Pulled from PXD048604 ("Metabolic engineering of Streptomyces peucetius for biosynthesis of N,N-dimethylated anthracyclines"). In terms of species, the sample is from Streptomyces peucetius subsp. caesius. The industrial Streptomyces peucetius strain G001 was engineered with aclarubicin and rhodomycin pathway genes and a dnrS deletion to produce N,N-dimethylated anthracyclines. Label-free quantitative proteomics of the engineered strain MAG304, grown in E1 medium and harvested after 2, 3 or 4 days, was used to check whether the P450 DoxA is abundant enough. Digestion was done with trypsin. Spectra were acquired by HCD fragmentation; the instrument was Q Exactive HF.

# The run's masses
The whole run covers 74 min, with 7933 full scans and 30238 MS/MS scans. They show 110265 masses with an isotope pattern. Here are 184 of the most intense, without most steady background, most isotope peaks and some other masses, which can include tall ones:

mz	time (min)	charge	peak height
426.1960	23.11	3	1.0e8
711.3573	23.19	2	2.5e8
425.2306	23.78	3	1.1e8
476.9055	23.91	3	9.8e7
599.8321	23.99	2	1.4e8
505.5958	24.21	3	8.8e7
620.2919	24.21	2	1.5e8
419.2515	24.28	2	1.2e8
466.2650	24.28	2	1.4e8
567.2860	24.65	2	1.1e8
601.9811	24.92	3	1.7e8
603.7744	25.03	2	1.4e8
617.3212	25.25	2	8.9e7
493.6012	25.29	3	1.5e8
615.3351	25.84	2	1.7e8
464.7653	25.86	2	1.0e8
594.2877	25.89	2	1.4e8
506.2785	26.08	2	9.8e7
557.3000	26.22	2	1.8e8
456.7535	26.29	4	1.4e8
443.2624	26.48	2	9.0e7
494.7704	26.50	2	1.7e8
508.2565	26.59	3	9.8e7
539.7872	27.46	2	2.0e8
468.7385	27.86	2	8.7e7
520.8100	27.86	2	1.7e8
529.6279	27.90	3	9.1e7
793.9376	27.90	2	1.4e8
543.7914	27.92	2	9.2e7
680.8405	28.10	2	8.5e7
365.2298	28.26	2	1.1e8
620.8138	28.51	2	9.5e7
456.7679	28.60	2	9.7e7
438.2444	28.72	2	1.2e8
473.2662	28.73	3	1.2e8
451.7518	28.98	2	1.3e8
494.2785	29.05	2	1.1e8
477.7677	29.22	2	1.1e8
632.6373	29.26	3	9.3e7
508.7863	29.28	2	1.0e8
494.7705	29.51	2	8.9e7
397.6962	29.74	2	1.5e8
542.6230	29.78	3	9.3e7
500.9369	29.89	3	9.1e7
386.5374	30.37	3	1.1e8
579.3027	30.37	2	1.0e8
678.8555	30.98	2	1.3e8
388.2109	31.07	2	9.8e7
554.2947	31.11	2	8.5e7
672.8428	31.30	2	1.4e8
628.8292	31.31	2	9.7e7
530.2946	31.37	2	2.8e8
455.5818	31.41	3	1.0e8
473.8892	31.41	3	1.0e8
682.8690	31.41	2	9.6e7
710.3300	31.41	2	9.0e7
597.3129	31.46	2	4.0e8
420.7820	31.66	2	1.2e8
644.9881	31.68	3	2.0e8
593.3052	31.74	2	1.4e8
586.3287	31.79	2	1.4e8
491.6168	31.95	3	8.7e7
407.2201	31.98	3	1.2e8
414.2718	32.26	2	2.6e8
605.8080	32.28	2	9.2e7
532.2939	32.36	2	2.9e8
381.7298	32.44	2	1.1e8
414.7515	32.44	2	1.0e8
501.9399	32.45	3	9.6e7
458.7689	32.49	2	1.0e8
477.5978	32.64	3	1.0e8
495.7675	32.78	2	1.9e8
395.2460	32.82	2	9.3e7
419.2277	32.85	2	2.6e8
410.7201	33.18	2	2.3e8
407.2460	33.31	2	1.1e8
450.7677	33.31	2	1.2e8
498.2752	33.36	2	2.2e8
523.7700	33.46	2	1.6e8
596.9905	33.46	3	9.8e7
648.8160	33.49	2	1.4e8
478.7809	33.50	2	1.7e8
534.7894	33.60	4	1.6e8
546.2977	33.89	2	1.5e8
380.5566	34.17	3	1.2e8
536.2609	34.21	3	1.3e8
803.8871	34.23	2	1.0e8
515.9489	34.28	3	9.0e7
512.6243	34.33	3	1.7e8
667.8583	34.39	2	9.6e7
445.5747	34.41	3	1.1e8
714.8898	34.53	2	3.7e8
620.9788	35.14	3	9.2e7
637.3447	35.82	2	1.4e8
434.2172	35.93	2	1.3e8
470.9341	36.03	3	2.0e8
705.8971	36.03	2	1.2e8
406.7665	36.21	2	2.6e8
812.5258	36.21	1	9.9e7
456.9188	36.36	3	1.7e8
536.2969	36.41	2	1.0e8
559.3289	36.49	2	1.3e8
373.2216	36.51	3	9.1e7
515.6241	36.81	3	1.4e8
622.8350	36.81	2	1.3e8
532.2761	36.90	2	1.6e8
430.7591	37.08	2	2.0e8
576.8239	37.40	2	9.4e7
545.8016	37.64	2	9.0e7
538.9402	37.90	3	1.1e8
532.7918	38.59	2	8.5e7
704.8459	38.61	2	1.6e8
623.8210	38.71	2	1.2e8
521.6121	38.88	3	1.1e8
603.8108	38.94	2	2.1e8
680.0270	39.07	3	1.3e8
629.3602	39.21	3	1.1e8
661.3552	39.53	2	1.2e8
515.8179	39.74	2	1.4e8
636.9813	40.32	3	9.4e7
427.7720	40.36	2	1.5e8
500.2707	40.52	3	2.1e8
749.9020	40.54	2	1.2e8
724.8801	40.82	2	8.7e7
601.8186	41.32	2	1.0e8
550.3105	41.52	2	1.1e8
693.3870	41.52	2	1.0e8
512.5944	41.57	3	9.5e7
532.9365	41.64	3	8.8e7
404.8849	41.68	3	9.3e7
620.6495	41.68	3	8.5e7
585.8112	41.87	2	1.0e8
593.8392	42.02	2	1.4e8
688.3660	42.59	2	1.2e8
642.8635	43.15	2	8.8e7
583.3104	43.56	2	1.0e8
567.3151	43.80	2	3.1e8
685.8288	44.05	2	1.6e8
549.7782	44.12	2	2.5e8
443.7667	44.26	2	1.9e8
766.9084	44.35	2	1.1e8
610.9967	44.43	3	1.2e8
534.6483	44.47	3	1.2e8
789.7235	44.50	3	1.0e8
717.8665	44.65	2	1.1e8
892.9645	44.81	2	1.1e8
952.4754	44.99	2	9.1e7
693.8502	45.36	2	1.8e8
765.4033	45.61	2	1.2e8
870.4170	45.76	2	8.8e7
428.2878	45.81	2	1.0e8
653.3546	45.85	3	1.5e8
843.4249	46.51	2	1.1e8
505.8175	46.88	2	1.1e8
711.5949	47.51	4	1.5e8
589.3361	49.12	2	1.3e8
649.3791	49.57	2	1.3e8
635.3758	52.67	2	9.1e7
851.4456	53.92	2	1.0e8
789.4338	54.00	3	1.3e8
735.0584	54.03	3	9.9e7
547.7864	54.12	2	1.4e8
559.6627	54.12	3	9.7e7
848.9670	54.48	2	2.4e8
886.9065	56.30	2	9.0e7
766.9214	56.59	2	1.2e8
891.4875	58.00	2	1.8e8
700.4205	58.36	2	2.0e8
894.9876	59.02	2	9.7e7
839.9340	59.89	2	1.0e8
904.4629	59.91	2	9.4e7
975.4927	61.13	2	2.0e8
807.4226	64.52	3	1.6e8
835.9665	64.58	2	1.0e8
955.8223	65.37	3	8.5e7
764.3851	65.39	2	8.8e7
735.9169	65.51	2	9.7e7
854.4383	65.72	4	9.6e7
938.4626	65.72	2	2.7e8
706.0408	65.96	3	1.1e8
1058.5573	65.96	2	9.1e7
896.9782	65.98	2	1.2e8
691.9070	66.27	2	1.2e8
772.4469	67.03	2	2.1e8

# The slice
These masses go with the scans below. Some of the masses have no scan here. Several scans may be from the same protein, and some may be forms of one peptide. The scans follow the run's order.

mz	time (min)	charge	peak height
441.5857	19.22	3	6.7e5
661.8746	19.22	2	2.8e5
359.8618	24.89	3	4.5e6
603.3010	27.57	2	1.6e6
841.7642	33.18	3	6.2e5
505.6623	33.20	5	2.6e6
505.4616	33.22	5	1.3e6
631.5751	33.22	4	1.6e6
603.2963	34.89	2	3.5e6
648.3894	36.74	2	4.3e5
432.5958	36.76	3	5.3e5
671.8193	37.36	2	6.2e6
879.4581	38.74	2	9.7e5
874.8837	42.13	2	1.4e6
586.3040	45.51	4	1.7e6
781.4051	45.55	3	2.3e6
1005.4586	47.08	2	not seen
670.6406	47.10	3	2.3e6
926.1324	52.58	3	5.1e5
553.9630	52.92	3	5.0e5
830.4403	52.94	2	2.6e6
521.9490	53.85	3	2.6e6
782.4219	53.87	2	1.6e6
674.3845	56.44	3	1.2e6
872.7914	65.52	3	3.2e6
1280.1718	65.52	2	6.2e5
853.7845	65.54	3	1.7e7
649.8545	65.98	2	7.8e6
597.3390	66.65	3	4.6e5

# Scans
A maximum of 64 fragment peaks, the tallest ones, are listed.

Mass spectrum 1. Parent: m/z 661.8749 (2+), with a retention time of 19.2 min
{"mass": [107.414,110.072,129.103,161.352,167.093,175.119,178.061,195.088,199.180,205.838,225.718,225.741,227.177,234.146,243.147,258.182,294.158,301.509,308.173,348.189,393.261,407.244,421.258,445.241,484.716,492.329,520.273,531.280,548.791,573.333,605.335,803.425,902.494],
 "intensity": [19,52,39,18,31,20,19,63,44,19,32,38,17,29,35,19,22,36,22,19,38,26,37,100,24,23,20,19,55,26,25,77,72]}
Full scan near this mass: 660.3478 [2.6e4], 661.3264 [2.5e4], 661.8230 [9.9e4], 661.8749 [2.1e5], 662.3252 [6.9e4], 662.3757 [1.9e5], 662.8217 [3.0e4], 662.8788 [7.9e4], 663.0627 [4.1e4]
Fragment annotation: y4+ = 445.241, y7+ = 803.425, y8+ = 902.494, internal-GH = 195.088, y10++ = 548.791, Imm-H = 110.072, a2+ = 199.180, y1-H2O+ = 129.103, a4+ = 393.261, b4+ = 421.258, internal-GH-CO = 167.093, y2+ = 234.146, y5+ = 573.333, y11++ = 605.335, internal-LGH = 308.173, internal-GHV = 294.158, y9++ = 520.273, y3+ = 348.189, b2+ = 227.177
Hits: {"ILGHVTEKPNSK": "99%"}
From: ABC transporter ATP-binding protein (OGH68_22820, A0ABY6IAH8)

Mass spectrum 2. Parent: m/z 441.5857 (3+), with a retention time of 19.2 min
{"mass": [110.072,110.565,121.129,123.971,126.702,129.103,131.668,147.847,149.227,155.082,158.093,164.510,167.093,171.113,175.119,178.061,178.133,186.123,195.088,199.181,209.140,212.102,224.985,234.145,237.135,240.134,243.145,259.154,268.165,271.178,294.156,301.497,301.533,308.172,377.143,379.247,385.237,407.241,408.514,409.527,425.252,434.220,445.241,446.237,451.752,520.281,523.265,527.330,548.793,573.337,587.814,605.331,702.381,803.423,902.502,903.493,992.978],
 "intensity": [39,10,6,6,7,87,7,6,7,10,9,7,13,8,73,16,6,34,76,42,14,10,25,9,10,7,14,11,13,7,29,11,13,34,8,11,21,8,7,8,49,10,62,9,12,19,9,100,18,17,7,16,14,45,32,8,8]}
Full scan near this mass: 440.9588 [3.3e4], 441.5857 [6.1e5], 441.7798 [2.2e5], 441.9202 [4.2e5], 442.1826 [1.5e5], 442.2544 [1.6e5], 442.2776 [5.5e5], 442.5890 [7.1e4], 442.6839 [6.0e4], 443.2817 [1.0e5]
The same neutral mass as scan 1, in a different charge state and at about the same time. The peaks in common include scan 1's y2+, y4+, y5+, y7+, y8+, y9++, y10++ and y11++.
Fragment annotation: y1-H2O+ = 129.103, y4+ = 445.241, y7+ = 803.423, a2+ = 199.181, Imm-H = 110.072, internal-LGH = 308.172, y8+ = 902.502, internal-GHV = 294.156, y9++ = 520.281, y10++ = 548.793, y5+ = 573.337, y11++ = 605.331, y6+ = 702.381, y8++ = 451.752, y2+ = 234.145, internal-LGHV = 407.241
Hits: {"ILGHVTEKPNSK": "99%"}
From: ABC transporter ATP-binding protein (OGH68_22820, A0ABY6IAH8)

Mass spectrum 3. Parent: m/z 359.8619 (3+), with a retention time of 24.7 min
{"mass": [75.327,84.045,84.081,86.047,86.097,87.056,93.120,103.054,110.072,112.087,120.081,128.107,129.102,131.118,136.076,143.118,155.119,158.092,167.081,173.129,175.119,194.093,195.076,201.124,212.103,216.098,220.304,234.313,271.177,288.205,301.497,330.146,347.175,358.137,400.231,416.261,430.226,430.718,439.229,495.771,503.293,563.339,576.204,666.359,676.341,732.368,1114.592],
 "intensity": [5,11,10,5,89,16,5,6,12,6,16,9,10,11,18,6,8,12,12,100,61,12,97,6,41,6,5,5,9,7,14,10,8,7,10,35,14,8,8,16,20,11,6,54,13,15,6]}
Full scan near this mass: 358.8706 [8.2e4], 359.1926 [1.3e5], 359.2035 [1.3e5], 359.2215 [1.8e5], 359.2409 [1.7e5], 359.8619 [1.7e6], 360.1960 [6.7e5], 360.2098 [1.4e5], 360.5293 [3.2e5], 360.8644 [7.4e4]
Fragment annotation: none
Hits: no peptide assigned

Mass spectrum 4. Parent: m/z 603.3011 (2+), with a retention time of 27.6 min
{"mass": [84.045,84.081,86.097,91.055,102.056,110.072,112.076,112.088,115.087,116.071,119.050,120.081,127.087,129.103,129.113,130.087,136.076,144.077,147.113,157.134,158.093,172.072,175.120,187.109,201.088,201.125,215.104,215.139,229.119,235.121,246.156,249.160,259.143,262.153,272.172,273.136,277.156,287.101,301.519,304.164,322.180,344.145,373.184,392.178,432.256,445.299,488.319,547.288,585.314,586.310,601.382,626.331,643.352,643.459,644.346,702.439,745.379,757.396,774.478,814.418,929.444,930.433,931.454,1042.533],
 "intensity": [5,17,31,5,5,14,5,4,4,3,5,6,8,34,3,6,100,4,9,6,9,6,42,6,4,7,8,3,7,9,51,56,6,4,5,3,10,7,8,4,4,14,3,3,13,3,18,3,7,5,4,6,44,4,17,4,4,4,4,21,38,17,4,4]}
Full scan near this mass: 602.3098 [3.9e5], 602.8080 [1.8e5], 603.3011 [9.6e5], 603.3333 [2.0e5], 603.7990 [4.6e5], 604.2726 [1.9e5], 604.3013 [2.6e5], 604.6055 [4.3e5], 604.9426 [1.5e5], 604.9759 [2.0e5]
Fragment annotation: Imm-Y = 136.076, a2+ = 249.160, y6+ = 643.352, y1+ = 175.120, y9+ = 929.444, Imm-L/I = 86.097, y8+ = 814.418, y4+ = 432.256, b2+ = 277.156, y1-NH3+ = 158.093, internal-DGN = 287.101, internal-SL = 201.125, internal-LD = 229.119, b2-H2O+ = 259.143, internal-GN = 172.072, y6-NH3+ = 626.331, Imm-R-NH3 = 112.088, y7+ = 757.396, y6++ = 322.180, internal-GN-CO = 144.077, y10+ = 1042.533, Imm-R = 129.113, b3+ = 392.178
Hits: {"YLDGNPNGSLR": "99%"}
From: Phosphoribosylformylglycinamidine synthase subunit PurQ (purQ, A0ABY6I7X8)

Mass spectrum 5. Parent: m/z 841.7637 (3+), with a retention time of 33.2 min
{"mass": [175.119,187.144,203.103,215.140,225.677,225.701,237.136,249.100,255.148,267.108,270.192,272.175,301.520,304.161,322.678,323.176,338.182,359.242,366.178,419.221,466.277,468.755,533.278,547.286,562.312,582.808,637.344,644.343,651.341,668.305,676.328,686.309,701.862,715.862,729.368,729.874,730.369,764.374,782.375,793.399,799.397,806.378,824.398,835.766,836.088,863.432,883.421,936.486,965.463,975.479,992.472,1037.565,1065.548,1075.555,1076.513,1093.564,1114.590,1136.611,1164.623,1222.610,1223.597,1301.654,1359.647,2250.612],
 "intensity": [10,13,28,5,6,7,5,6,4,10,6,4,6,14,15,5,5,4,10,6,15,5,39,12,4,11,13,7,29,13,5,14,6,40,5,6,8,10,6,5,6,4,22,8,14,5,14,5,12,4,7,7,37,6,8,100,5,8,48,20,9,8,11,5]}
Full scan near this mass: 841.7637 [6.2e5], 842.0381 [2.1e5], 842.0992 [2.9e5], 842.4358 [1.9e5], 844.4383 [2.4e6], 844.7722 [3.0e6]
Fragment annotation: y9+ = 1093.564, b10+ = 1164.623, b12++ = 715.862, b9++ = 533.278, b9+ = 1065.548, b11++ = 651.341, y10+ = 1222.610, y3+ = 466.277, prec-NH3+++ = 836.088, y7+ = 883.421, y9++ = 547.286, b10++ = 582.808, y11+ = 1359.647, internal-EVH = 366.178, internal-HE = 267.108, b3-H2O++ = 175.119, b13++ = 764.374, prec-H2O+++ = 835.766, b11+ = 1301.654, b7++ = 419.221, y12++ = 729.874, y9-H2O+ = 1075.555, internal-HE-H2O = 249.100, b2+ = 270.192, b8++ = 468.755, internal-VH = 237.136, b8+ = 936.486
Hits: {"RLPHGEFVEVHEPLSQSDRYK": "99%"}

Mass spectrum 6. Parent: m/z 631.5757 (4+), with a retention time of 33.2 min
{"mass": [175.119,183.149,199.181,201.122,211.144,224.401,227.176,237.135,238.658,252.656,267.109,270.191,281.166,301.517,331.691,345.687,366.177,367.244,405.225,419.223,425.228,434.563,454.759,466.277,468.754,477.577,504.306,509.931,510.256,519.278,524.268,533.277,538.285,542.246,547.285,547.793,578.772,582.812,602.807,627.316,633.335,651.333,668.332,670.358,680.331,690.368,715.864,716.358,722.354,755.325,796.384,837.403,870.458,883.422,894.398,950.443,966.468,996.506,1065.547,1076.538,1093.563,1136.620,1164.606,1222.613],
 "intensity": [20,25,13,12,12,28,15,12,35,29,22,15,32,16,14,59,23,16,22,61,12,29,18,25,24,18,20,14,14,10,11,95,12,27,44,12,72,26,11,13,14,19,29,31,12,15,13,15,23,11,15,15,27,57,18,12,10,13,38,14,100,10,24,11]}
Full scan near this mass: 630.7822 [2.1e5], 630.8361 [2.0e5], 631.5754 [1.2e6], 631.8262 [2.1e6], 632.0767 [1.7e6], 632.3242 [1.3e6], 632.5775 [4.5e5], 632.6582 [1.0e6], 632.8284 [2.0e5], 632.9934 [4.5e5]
Same neutral mass as scan 5, at another charge and at about the same time. Shared peaks include that scan's b10++, b11++, b12++, y3+, y7+, y9+, y9++ and y10+.
Fragment annotation: y9+ = 1093.563, b9++ = 533.277, b7++ = 419.223, b6++ = 345.687, y7+ = 883.422, y9++ = 547.285, b9+ = 1065.547, b5++ = 281.166, b11+++ = 434.563, b4++ = 252.656, y5+ = 668.332, b10++ = 582.812, y3+ = 466.277, internal-LP-CO = 183.149, b8++ = 468.754, b10+ = 1164.606, internal-EVH = 366.177, internal-LPHG = 405.225, internal-HE = 267.109, b4+ = 504.306, b3-H2O++ = 175.119, b11++ = 651.333, b12+++ = 477.577, b3+ = 367.244, b6+ = 690.368, y6+ = 796.384, b2+ = 270.191, b13+++ = 509.931, y9-NH3+ = 1076.538, prec-NH3++++ = 627.316, y8+ = 996.506, b12++ = 715.864, internal-VH = 237.135, y9-H2O++ = 538.285, y11++ = 680.331, internal-LP = 211.144, internal-LS = 201.122, y10-H2O++ = 602.807, b9-H2O++ = 524.268, y10+ = 1222.613, a10+ = 1136.620
Hits: {"RLPHGEFVEVHEPLSQSDRYK": "99%"}

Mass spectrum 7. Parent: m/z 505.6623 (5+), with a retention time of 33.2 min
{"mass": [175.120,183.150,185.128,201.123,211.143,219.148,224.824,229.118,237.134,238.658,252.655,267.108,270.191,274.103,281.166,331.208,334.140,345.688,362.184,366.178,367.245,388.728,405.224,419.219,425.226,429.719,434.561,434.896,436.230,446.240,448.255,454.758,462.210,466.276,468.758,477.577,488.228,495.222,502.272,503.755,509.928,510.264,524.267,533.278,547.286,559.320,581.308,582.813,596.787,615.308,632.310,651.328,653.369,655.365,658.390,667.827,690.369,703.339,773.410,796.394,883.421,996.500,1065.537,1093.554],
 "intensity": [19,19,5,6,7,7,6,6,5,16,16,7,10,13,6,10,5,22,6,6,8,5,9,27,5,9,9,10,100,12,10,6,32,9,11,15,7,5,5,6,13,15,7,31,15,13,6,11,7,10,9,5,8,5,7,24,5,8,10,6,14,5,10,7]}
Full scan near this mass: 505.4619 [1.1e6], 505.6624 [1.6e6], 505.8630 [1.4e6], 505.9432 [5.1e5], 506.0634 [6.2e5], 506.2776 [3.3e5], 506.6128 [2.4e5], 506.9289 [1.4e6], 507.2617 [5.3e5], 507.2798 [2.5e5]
Fragment annotation: b9++ = 533.278, b7++ = 419.219, b6++ = 345.688, b3-H2O++ = 175.120, b4++ = 252.655, b12+++ = 477.577, b13+++ isotope = 510.264, y9++ = 547.286, y7+ = 883.421, b13+++ = 509.928, b8++ = 468.758, b10++ = 582.813, b2+ = 270.191, b11+++ isotope = 434.896, b9+ = 1065.537, internal-LPHG = 405.224, b11+++ = 434.561, y3+ = 466.276, b3+ = 367.245, b9-H2O++ = 524.267, y9+ = 1093.554, y4+ = 581.308, internal-EVH = 366.178, y6+ = 796.394, b5++ = 281.166, b11++ = 651.328, internal-GEF = 334.140, y8+ = 996.500, b6+ = 690.369, internal-EVHE = 495.222
Hits: {"RLPHGEFVEVHEPLSQSDRYK with an M+1 precursor": "99%"}

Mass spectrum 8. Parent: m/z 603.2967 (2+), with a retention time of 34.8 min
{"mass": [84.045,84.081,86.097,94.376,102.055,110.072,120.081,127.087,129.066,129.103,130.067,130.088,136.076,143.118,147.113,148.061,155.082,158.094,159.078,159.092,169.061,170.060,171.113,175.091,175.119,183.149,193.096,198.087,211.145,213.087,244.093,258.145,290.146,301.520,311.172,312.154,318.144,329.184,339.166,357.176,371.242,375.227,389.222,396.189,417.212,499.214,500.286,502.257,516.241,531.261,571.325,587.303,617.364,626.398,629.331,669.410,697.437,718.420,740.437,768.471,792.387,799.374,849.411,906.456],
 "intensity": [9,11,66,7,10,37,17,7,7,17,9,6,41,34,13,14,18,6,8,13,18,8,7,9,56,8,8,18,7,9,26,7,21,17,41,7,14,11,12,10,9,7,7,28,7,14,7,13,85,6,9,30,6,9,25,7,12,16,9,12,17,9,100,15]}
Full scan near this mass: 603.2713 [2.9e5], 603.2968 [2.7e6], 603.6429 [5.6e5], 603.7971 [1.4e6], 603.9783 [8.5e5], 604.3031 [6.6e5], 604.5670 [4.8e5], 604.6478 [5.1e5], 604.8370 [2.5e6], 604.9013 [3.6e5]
Fragment annotation: y7+ = 849.411, y4+ = 516.241, Imm-L/I = 86.097, y1+ = 175.119, Imm-Y = 136.076, internal-GI-CO = 143.118, b5-H2O+ = 396.189, b3+ = 244.093, y5+ = 629.331, y2+ = 290.146, b2-H2O+ = 169.061, y6+ = 792.387, y4-NH3+ = 499.214, b4-H2O+ = 339.166, a4+ = 329.184, a1+ = 102.055, b4+ = 357.176, Imm-E-H2O = 84.045, internal-IP-CO = 183.149, a2+ = 159.078, internal-IP = 211.145, internal-GI = 171.113, y1-NH3+ = 158.094
Hits: {"EGGIGYIPEDR": "99%"}
From: ABC transporter ATP-binding protein (OGH68_22820, A0ABY6IAH8)

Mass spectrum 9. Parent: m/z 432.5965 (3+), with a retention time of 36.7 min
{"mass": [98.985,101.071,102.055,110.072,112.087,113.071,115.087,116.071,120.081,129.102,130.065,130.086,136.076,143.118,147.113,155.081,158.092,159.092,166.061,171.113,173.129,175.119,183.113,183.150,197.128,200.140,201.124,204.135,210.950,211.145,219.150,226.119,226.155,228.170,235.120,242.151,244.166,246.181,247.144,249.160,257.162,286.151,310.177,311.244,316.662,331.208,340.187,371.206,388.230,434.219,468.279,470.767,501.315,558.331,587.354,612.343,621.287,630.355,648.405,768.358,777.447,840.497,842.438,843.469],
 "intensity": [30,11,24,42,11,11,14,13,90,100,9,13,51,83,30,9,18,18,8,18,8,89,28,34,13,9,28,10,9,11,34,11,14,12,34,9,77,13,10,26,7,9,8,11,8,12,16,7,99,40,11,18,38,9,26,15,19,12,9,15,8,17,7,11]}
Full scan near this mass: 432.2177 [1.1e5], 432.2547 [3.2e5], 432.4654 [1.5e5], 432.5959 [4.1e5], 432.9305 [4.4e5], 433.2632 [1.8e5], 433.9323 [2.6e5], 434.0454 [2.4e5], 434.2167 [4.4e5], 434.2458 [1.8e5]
Fragment annotation: y4+ = 388.230, y1+ = 175.119, y5+ = 501.315, a2+ = 201.124, a1+ = 102.055, y1-NH3+ = 158.092, y8+ = 840.497, internal-PIE = 340.187, y6-H2O+ = 612.343, y3+ = 331.208, y6+ = 630.355, internal-KPIE = 468.279, Imm-R-NH3 = 112.087, b6-H2O+ = 648.405, b7-H2O+ = 777.447, b3-H2O+ = 310.177, y2-NH3+ = 257.162, y4-NH3+ = 371.206
Hits: {"EVVKPIEIGGVR": "98%"}

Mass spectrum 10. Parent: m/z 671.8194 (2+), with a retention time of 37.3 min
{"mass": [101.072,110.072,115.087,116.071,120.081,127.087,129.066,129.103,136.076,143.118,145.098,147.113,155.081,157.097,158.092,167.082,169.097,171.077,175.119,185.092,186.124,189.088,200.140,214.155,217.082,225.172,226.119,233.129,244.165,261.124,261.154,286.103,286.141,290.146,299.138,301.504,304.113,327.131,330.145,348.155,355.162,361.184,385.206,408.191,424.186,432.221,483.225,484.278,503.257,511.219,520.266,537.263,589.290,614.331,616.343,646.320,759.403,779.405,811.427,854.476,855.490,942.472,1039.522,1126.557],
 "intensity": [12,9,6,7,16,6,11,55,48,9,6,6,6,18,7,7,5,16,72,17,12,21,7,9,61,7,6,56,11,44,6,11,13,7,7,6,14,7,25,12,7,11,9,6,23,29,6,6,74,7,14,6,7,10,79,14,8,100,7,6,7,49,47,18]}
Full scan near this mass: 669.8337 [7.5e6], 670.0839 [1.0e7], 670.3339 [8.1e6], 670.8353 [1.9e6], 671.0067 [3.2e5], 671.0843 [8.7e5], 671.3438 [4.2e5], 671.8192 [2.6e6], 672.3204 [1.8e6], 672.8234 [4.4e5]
Fragment annotation: y7+ = 779.405, y6+ = 616.343, y5+ = 503.257, y1+ = 175.119, b2+ = 217.082, internal-PY-CO = 233.129, y8+ = 942.472, Imm-Y = 136.076, y9+ = 1039.522, internal-PY = 261.124, y4+ = 432.221, internal-SPY-H2O = 330.145, internal-PYY = 424.186, a2+ = 189.088, y10+ = 1126.557, internal-SP-CO = 157.097, internal-SP = 185.092, b3+ = 304.113, y9++ = 520.266, internal-SPY = 348.155, b3-H2O+ = 286.103, y3+ = 361.184, internal-SPYY = 511.219, internal-SP-H2O = 167.082, y2+ = 290.146, y1-NH3+ = 158.092
Hits: {"TDSPYYLAAADR": "99%"}

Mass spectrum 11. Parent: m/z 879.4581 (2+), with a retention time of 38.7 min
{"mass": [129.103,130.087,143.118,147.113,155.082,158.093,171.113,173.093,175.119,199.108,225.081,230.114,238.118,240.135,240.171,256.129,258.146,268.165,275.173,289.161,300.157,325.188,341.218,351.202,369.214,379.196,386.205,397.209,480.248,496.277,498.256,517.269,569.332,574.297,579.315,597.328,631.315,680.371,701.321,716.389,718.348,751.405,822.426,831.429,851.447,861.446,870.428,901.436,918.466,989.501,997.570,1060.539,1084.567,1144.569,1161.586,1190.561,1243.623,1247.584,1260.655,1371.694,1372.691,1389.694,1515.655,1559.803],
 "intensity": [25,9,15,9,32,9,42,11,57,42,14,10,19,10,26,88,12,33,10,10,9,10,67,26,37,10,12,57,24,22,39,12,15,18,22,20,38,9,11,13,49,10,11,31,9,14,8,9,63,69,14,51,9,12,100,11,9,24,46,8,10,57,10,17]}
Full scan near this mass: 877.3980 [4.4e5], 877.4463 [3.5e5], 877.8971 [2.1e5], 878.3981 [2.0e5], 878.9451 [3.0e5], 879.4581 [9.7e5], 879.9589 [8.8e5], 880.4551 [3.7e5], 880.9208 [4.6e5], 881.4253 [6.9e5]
Fragment annotation: y12+ = 1161.586, b3+ = 256.129, y10+ = 989.501, a4+ = 341.218, y9+ = 918.466, y14+ = 1389.694, internal-PGIE = 397.209, y11+ = 1060.539, y7+ = 718.348, y13+ = 1260.655, a2+ = 171.113, b2+ = 199.108, b5+ = 498.256, y6+ = 631.315, b4+ = 369.214, internal-PGI = 268.165, internal-PG = 155.082, y8+ = 831.429, b4-H2O+ = 351.202, y1-H2O+ = 129.103, b5-H2O+ = 480.248, b6-H2O+ = 579.315, internal-PGIEV = 496.277, b6+ = 597.328, b3-H2O+ = 238.118, y5+ = 574.297, y16+ = 1559.803, a6+ = 569.332, y3-NH3+ = 386.205, y2-NH3+ = 258.146, y4+ = 517.269, y12-NH3+ = 1144.569, internal-TA = 173.093, y7-NH3+ = 701.321, y14-H2O+ isotope = 1372.691, y2+ = 275.173, internal-AAS = 230.114, b8-H2O+ = 751.405, y1+ = 147.113, internal-GIE = 300.157, y9-NH3+ = 901.436, y1-NH3+ = 130.087, y13-NH3+ = 1243.623, y14-H2O+ = 1371.694
Hits: {"TPGIEVTAASLSGGNQQK": "99%"}
From: ABC transporter ATP-binding protein (OGH68_22820, A0ABY6IAH8)

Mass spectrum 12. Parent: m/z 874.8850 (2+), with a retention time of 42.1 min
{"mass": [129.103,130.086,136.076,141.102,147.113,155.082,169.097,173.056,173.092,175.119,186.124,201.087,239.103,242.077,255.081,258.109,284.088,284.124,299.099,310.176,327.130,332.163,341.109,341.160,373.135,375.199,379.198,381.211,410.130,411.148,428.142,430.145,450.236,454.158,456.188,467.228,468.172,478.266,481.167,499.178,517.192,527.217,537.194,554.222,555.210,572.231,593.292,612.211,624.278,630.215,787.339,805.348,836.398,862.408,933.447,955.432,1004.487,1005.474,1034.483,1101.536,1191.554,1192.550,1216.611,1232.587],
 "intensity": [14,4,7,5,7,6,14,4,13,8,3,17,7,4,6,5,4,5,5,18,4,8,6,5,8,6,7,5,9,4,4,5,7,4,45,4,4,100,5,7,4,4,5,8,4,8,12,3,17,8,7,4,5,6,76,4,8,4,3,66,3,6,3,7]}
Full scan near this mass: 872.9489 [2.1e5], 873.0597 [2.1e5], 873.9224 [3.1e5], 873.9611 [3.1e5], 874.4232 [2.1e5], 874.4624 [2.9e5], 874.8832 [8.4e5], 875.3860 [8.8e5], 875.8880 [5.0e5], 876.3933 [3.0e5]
Fragment annotation: y4+ = 478.266, y8+ = 933.447, y10+ = 1101.536, internal-PGWD = 456.188, y2+ = 310.176, b2+ = 201.087, internal-PAPGWD = 624.278, y1-H2O+ = 129.103, internal-PA = 169.097, a2+ = 173.092, y5+ = 593.292, y9+ = 1004.487, b7-H2O+ = 630.215, b4+ = 373.135, internal-PAY = 332.163, Imm-Y = 136.076, b6-H2O+ = 499.178, y1+ = 147.113, y11+ = 1232.587, internal-PG = 155.082, internal-PA-CO = 141.102, b3+ = 258.109, y3+ = 381.211, y7+ = 836.398, internal-DPA = 284.124, internal-PGW = 341.160, y8++ = 467.228, internal-GD = 173.056, y1-NH3+ = 130.086, b6+ = 517.192
Hits: {"AEGDGSMPAPGWDPAYK": "99%"}

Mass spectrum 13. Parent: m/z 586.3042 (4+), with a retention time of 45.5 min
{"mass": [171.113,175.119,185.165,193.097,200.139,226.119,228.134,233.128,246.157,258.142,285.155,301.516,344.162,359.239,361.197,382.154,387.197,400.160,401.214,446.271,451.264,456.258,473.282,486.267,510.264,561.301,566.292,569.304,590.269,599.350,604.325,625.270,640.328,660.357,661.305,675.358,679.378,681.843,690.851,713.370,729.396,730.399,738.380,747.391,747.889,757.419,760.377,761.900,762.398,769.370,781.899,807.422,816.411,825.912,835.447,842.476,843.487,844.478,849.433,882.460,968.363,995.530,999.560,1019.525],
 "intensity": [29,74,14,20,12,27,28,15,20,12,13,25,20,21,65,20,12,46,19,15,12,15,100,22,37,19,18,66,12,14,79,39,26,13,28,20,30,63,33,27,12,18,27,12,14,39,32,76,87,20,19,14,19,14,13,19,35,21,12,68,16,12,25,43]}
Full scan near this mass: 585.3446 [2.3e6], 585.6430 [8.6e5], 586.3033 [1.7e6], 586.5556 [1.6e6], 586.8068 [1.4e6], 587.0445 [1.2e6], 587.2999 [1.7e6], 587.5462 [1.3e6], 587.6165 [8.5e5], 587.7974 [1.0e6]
Fragment annotation: y4+ = 473.282, y7+ = 762.398, y5+ = 604.325, y1+ = 175.119, b8+ = 882.460, b12-H2O++ = 681.843, b9+ = 1019.525, b9++ = 510.264, b12++ = 690.851, internal-LG = 171.113, internal-NL = 228.134, b13-H2O++ = 738.380, b11++ = 640.328, b4+ = 486.267, y3+ = 359.239, y6+ = 675.358, y2+ = 246.157, b14-H2O++ = 781.899, y4-NH3+ = 456.258, b13++ isotope = 747.889, b15-NH3++ = 825.912, b5+ = 599.350, internal-NL-CO = 200.139, b3+ = 387.197, b13++ = 747.391, y8+ = 849.433
Hits: {"RTEVLGPEHPYTLSSAMNLAR": "99%"}

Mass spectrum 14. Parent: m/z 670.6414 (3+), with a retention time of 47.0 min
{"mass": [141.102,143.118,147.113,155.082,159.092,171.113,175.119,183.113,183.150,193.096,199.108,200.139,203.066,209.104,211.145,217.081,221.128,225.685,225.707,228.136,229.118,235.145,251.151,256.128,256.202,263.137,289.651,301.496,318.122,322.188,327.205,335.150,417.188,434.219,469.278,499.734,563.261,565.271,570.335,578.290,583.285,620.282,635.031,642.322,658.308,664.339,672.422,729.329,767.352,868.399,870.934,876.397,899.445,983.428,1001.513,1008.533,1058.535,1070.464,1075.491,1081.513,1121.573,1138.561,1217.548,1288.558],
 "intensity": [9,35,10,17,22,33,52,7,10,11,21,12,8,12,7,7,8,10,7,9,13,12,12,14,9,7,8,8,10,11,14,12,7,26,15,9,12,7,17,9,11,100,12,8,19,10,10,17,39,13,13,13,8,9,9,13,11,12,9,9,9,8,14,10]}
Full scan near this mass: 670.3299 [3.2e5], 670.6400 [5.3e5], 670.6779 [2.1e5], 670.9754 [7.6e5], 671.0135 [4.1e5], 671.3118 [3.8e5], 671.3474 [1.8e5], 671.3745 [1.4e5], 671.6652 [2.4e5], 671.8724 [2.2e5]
Fragment annotation: y5+ = 620.282, y1+ = 175.119, y6+ = 767.352, y3+ = 434.219, internal-GPT = 256.128, y7+ = 868.399, y15-NH3++ = 876.397, y9+ = 1070.464, y2+ = 335.150, y4+ = 563.261, internal-LHA = 322.188, y2-NH3+ = 318.122, y11+ = 1288.558, y8+ = 983.428, internal-PTELH = 578.290, y3-NH3+ = 417.188
Hits: {"SGPTELHAFSDTFGEVC[Carbamidomethyl]R": "99%"}

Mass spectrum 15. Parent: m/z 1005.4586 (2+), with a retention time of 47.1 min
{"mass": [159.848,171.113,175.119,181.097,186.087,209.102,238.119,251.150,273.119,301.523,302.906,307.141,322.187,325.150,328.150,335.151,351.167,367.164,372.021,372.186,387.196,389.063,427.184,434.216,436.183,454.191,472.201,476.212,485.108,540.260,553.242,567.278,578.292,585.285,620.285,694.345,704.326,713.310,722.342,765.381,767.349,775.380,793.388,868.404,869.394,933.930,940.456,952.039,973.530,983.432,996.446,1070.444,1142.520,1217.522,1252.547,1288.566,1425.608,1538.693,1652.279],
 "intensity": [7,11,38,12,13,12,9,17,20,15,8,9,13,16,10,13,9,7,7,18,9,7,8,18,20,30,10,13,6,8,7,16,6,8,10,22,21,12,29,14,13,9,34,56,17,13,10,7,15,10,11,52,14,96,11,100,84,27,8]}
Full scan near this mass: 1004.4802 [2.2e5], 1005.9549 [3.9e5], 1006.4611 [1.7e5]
Same neutral mass as scan 14, at another charge and at about the same time. The peaks in common include that scan's y2+, y3+, y5+, y6+, y7+, y8+, y9+ and y11+.
Fragment annotation: y11+ = 1288.566, y10+ = 1217.522, y12+ = 1425.608, y7+ = 868.404, y9+ = 1070.444, y1+ = 175.119, b8+ = 793.388, b5-H2O+ = 454.191, b7+ = 722.342, y13+ = 1538.693, b7-H2O+ = 704.326, y3+ = 434.216, internal-LH = 251.150, b4-H2O+ = 325.150, b6-H2O+ = 567.278, b11+ = 1142.520, y2+ = 335.151, internal-LHA = 322.187, y6+ = 767.349, internal-HA = 209.102, y12++ = 713.310, prec-H2O++ = 996.446, b9+ = 940.456, y5+ = 620.285, b5+ = 472.201, internal-PTE = 328.150, y8+ = 983.432, b8-H2O+ = 775.380, b6+ = 585.285, internal-PTELH = 578.292
Hits: {"SGPTELHAFSDTFGEVC[Carbamidomethyl]R": "99%"}

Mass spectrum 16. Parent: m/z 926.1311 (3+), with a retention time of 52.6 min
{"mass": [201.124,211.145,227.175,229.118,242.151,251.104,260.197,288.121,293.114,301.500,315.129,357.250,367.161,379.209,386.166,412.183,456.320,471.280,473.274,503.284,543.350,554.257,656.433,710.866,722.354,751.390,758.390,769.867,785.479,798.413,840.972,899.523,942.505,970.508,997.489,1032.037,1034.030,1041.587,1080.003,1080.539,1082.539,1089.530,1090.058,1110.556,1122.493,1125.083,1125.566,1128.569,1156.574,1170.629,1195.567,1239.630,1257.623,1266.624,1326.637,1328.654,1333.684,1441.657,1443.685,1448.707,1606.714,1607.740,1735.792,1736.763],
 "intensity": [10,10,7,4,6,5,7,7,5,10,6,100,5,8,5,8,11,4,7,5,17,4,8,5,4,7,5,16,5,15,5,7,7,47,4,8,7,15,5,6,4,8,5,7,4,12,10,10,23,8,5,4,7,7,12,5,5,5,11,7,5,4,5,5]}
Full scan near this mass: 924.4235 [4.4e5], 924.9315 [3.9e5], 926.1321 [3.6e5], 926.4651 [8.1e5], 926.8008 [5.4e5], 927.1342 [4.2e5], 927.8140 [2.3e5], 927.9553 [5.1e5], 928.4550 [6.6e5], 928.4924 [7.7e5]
Fragment annotation: y3+ = 357.250, b9+ = 970.508, b10+ = 1156.574, y5+ = 543.350, b7+ = 798.413, y10+ = 1041.587, b13+ = 1443.685, y4+ = 456.320, internal-PL = 211.145, internal-IS = 201.124, y11+ = 1170.629, y6+ = 656.433, y13+ = 1448.707, internal-ADT = 288.121, y2+ = 260.197, b11+ = 1257.623, y14-H2O++ = 751.390, a9+ = 942.505, internal-ENA = 315.129, b12+ = 1328.654, internal-EAGQ = 386.166, internal-YE = 293.114, y7+ = 785.479, y12+ = 1333.684, b15+ = 1735.792, y22-H2O++ = 1195.567, b13++ = 722.354, internal-VE = 229.118, b11-H2O+ = 1239.630
Hits: {"LRVENADTAWTADYEAGQEISVPLK": "99%"}
From: Phosphoribosylformylglycinamidine synthase subunit PurQ (purQ, A0ABY6I7X8)

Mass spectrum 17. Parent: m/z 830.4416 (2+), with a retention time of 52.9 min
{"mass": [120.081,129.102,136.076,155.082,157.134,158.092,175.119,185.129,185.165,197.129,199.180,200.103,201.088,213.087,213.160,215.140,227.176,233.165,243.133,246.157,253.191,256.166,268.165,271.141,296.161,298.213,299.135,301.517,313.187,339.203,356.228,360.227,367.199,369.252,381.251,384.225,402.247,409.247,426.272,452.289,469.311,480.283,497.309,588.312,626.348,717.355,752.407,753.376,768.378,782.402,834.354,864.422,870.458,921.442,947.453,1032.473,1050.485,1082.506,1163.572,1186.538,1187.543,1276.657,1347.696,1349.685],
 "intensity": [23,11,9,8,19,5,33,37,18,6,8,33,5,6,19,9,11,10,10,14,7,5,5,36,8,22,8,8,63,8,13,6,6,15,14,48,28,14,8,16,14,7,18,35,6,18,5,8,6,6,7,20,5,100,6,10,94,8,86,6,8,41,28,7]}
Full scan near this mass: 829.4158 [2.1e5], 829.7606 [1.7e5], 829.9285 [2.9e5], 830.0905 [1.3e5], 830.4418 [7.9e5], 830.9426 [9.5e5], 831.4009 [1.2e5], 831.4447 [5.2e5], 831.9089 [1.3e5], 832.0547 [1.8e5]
Fragment annotation: y9+ = 921.442, y10+ = 1050.485, y11+ = 1163.572, b3+ = 313.187, b4+ = 384.225, y12+ = 1276.657, b2+ = 185.129, internal-AQA = 271.141, y6+ = 588.312, y1+ = 175.119, internal-AQ = 200.103, y4+ = 402.247, y13+ = 1347.696, Imm-F = 120.081, internal-ALL = 298.213, y8+ = 864.422, a2+ = 157.134, b5+ = 497.309, y7+ = 717.355, a5+ = 469.311, a4+ = 356.228, internal-LL = 227.176, internal-LE = 243.133, y10-H2O+ = 1032.473, internal-LE-CO = 215.140, b3-NH3+ = 296.161, internal-QALL = 426.272, internal-LL-CO = 199.180, b5-NH3+ = 480.283, b4-NH3+ = 367.199, y1-NH3+ = 158.092
Hits: {"IAQALLEGFEGEGAVR": "99%"}

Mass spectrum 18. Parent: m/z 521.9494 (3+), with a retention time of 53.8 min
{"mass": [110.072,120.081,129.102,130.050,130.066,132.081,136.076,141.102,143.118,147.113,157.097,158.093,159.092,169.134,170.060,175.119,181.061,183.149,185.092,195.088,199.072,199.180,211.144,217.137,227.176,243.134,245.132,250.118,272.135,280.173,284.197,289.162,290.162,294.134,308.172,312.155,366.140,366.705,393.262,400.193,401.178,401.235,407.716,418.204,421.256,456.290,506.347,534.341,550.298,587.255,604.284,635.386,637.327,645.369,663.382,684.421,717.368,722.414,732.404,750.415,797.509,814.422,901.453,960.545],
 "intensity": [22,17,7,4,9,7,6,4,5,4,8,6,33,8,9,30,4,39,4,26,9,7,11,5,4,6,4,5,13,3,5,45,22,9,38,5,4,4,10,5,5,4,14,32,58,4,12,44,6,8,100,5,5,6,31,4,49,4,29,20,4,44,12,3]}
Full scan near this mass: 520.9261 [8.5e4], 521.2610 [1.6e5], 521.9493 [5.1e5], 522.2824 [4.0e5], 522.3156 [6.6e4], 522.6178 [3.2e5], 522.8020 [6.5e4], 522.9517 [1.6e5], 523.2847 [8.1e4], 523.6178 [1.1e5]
Fragment annotation: y4+ = 604.284, b4+ = 421.256, y5+ = 717.368, y2+ = 289.162, y6+ = 814.422, b5+ = 534.341, internal-PL-CO = 183.149, b3+ = 308.172, Imm-W = 159.092, y3+ = 418.204, b6+ = 663.382, y1+ = 175.119, b7-H2O+ = 732.404, b2+ = 195.088, Imm-H = 110.072, b3-H2O+ = 290.162, b7+ = 750.415, y6++ = 407.716, y2-NH3+ = 272.135, y7+ = 901.453, a5+ = 506.347, internal-PL = 211.144, a4+ = 393.262, y4-NH3++ = 294.134, y4-NH3+ = 587.255, internal-SP-CO = 157.097, internal-LL-CO = 199.180, internal-LE = 243.134, y1-NH3+ = 158.093, b6-H2O+ = 645.369, a6+ = 635.386, y3-H2O+ = 400.193, y3-NH3+ = 401.178, internal-GLL = 284.197, internal-LL = 227.176, internal-SP = 185.092, b7-H2O++ = 366.705, b9+ = 960.545
Hits: {"HGLLLESPLWENR": "99%"}
From: ABC transporter ATP-binding protein (OGH68_22820, A0ABY6IAH8)

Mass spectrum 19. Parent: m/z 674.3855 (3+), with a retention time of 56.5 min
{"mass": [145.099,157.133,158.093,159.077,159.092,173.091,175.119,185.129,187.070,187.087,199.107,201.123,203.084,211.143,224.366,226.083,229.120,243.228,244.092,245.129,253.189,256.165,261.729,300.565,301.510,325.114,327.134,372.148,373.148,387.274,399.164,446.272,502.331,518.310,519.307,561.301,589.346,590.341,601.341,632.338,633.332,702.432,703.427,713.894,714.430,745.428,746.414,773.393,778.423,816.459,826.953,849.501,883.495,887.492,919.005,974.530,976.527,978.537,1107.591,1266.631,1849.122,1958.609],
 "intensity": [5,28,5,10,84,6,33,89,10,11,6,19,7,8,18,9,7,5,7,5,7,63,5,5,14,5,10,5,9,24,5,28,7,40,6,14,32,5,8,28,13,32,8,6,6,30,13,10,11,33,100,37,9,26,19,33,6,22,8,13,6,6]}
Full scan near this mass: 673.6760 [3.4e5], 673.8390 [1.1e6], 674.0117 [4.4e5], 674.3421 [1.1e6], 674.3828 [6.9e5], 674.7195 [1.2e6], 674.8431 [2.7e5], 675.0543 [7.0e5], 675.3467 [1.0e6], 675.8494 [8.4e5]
Fragment annotation: y14++ = 826.953, b2+ = 185.129, b3+ = 256.165, y1+ = 175.119, a2+ = 157.133, y3+ = 387.274, y16++ = 919.005, y13++ = 778.423, y15++ = 883.495, y12++ = 713.894, y1-NH3+ = 158.093
Hits: {"LAALPEAEREQVVLDLVR": "90%"}
Further peaks fit a co-eluting peptide: GANEEFLAPFVR (2+, m/z 675.35): y4+ = 518.310, y5+ = 589.346, y6+ = 702.432, y7+ = 849.501, y8+ = 978.537

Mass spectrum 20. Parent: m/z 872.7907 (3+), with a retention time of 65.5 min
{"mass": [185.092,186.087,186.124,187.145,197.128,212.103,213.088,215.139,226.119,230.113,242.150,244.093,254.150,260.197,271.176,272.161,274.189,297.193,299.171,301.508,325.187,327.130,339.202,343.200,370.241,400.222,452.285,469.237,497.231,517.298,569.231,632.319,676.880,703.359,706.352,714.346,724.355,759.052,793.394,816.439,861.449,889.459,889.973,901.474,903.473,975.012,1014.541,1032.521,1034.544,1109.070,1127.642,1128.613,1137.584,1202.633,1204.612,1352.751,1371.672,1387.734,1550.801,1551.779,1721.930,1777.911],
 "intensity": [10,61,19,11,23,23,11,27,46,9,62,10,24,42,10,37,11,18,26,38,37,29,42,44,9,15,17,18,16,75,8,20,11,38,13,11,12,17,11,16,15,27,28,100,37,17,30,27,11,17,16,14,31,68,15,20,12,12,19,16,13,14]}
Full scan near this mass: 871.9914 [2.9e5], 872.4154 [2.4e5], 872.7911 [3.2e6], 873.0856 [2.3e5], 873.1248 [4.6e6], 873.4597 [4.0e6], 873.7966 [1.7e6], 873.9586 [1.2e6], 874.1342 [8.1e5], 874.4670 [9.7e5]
Fragment annotation: y5+ = 517.298, y12+ = 1202.633, b3+ = 242.150, b4+ = 343.200, y2+ = 260.197, y7+ = 703.359, b4-H2O+ = 325.187, internal-GLT = 272.161, y9+ = 903.473, y22++ = 1137.584, internal-PND = 327.130, y10+ = 1032.521, y17++ = 889.459, internal-GLT-H2O = 254.150, y6+ = 632.319, y14+ = 1550.801, internal-PNDGL = 497.231, y8+ = 816.439, y17+ = 1777.911, y13+ = 1387.734, internal-ADG = 244.093
Hits: {"AGLTPNDGLGGIYK[Carbamidomethyl]GLESLADGAEIK": "75%", "something else": "25%"}

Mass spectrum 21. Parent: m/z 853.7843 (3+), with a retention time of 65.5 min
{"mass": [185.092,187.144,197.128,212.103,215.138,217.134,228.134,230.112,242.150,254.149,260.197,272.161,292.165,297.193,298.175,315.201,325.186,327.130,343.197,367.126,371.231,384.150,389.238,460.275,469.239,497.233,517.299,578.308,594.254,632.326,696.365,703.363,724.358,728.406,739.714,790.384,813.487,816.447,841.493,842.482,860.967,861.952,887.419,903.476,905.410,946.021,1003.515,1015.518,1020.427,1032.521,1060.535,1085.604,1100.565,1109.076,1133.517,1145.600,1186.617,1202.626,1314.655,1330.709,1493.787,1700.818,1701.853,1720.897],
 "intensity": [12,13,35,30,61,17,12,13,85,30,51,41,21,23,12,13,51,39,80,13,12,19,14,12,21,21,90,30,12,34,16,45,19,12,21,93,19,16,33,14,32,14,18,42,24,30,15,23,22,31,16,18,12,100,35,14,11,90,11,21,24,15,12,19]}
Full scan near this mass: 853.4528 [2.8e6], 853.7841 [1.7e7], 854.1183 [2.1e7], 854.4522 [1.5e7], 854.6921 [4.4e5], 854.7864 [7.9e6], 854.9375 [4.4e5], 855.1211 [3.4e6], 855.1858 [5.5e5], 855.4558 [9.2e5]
Fragment annotation: y22++ = 1109.076, y12+ = 1202.626, y5+ = 517.299, b3+ = 242.150, b4+ = 343.197, internal-LT = 215.138, y2+ = 260.197, b4-H2O+ = 325.186, y7+ = 703.363, y9+ = 903.476, internal-GLT = 272.161, internal-PND = 327.130, internal-LT-H2O = 197.128, y6+ = 632.326, y17++ = 860.967, y10+ = 1032.521, y19++ = 946.021, internal-PN = 212.103, internal-GLT-H2O = 254.149, y14+ = 1493.787, y13+ = 1330.709, internal-YK = 292.165, internal-PNDGL = 497.233, y17+ = 1720.897, internal-PNDG = 384.150, y21++ = 1060.535, y8+ = 816.447, y20++ = 1003.515, y11+ = 1145.600, y3+ = 389.238, internal-LT-CO = 187.144, a4+ = 315.201, y22-NH3++ = 1100.565, internal-GLG = 228.134, y3-H2O+ = 371.231, y4+ = 460.275
Hits: {"AGLTPNDGLGGIYKGLESLADGAEIK": "99%"}

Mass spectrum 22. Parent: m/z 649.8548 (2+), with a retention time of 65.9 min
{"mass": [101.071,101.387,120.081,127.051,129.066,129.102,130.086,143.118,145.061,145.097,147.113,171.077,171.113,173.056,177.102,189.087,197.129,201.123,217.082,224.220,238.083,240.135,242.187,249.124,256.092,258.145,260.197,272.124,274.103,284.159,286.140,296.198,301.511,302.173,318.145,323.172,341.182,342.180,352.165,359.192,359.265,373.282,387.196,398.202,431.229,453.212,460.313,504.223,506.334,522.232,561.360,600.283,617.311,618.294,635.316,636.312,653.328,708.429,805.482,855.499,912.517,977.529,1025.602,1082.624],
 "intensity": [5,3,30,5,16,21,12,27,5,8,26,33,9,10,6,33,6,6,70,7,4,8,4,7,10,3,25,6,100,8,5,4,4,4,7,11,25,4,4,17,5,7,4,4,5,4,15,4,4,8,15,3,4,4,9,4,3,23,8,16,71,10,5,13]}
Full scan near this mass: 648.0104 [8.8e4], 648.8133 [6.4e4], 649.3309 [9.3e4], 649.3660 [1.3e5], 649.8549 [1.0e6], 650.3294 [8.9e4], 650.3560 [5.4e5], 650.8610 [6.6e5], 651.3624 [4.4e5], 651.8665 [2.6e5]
Fragment annotation: b3+ = 274.103, y8+ = 912.517, b2+ = 217.082, a2+ = 189.087, Imm-F = 120.081, internal-GL-CO = 143.118, y1+ = 147.113, y2+ = 260.197, y6+ = 708.429, y1-H2O+ = 129.102, y7+ = 855.499, y4+ = 460.313, y5+ = 561.360, y10+ = 1082.624, y1-NH3+ = 130.086, b3-H2O+ = 256.092, internal-DG = 173.056, internal-GL = 171.113, internal-TSI-H2O = 284.159, internal-FT = 249.124, y3+ = 373.282, internal-SI = 201.123, internal-DGL = 286.140, internal-DG-CO = 145.061, y9+ = 1025.602, internal-TSI = 302.173, internal-GFF = 352.165, internal-GFFT = 453.212, y2-H2O+ = 242.187
Hits: {"TDGLGFFTSILK": "99%"}
From: Phosphoribosylformylglycinamidine synthase subunit PurQ (purQ, A0ABY6I7X8)

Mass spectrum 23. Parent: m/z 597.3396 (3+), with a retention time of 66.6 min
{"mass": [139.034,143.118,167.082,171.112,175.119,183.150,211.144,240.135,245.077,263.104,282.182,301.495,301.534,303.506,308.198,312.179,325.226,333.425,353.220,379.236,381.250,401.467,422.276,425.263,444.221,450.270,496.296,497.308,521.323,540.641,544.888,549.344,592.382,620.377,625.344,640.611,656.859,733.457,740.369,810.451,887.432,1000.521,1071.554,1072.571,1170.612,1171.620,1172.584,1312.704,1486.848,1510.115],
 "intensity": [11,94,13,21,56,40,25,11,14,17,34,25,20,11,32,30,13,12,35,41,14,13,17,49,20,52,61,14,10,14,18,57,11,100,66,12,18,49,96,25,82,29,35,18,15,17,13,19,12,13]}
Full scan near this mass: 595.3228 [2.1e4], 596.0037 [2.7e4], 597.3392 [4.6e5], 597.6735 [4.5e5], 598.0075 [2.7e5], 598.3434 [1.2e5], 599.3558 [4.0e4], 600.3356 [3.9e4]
Fragment annotation: b7+ = 620.377, y6+ = 740.369, a2+ = 143.118, y7+ = 887.432, y5+ = 625.344, y4+ = 496.296, b6+ = 549.344, y1+ = 175.119, internal-PPLAA = 450.270, y3+ = 425.263, internal-PPLA = 379.236, internal-PL-CO = 183.150, internal-PLAA = 353.220, y9+ = 1071.554, internal-PLA = 282.182, internal-PPL = 308.198, y2+ = 312.179, y8+ = 1000.521, internal-PL = 211.144, y15++ = 810.451, b2+ = 171.112, y7++ = 444.221, y12+ = 1312.704, y12++ = 656.859, internal-FD = 263.104, y10+ isotope = 1171.620, y10+ = 1170.612, internal-DE = 245.077, a7+ = 592.382
Hits: {"AVPPLAAVALFDEALHR": "99%"}
From: Nuclease SbcCD subunit D (sbcD, A0ABY6I1M6)

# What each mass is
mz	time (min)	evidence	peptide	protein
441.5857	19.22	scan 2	ILGHVTEKPNSK	ABC transporter ATP-binding protein (A0ABY6IAH8)
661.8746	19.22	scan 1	ILGHVTEKPNSK	ABC transporter ATP-binding protein (A0ABY6IAH8)
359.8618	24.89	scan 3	unknown	-
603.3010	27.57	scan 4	YLDGNPNGSLR	purQ
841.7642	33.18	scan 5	RLPHGEFVEVHEPLSQSDRYK	-
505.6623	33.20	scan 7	RLPHGEFVEVHEPLSQSDRYK with an M+1 precursor	-
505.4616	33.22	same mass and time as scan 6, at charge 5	RLPHGEFVEVHEPLSQSDRYK	-
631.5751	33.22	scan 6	RLPHGEFVEVHEPLSQSDRYK	-
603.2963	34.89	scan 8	EGGIGYIPEDR	ABC transporter ATP-binding protein (A0ABY6IAH8)
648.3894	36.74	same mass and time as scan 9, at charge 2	EVVKPIEIGGVR	-
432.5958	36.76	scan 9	EVVKPIEIGGVR	-
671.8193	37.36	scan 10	TDSPYYLAAADR	-
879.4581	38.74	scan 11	TPGIEVTAASLSGGNQQK	ABC transporter ATP-binding protein (A0ABY6IAH8)
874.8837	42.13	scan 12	AEGDGSMPAPGWDPAYK	-
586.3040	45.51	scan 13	RTEVLGPEHPYTLSSAMNLAR	-
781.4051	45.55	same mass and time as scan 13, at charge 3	RTEVLGPEHPYTLSSAMNLAR	-
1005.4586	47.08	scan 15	SGPTELHAFSDTFGEVC[Carbamidomethyl]R	-
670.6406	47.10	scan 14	SGPTELHAFSDTFGEVC[Carbamidomethyl]R	-
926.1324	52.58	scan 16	LRVENADTAWTADYEAGQEISVPLK	purQ
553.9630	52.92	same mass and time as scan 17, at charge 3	IAQALLEGFEGEGAVR	-
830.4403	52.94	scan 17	IAQALLEGFEGEGAVR	-
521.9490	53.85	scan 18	HGLLLESPLWENR	ABC transporter ATP-binding protein (A0ABY6IAH8)
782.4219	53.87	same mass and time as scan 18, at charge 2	HGLLLESPLWENR	ABC transporter ATP-binding protein (A0ABY6IAH8)
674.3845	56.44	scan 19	LAALPEAEREQVVLDLVR	-
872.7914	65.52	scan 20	AGLTPNDGLGGIYK[Carbamidomethyl]GLESLADGAEIK (uncertain)	-
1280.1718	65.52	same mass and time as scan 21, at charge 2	AGLTPNDGLGGIYKGLESLADGAEIK	-
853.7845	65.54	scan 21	AGLTPNDGLGGIYKGLESLADGAEIK	-
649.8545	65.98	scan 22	TDGLGFFTSILK	purQ
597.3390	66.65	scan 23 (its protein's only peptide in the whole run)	AVPPLAAVALFDEALHR	sbcD (rests on one peptide)

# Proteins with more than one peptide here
- Scans 1, 2, 8, 11 and 18: 4 peptides of ABC transporter ATP-binding protein (OGH68_22820, A0ABY6IAH8). These scans cover residues 362-372, 375-399 and 423-440 of its 545 residues.
- Scans 4, 16 and 22: 3 peptides of Phosphoribosylformylglycinamidine synthase subunit PurQ (purQ, A0ABY6I7X8). These scans cover residues 118-142, 168-178 and 210-221 of its 226 residues.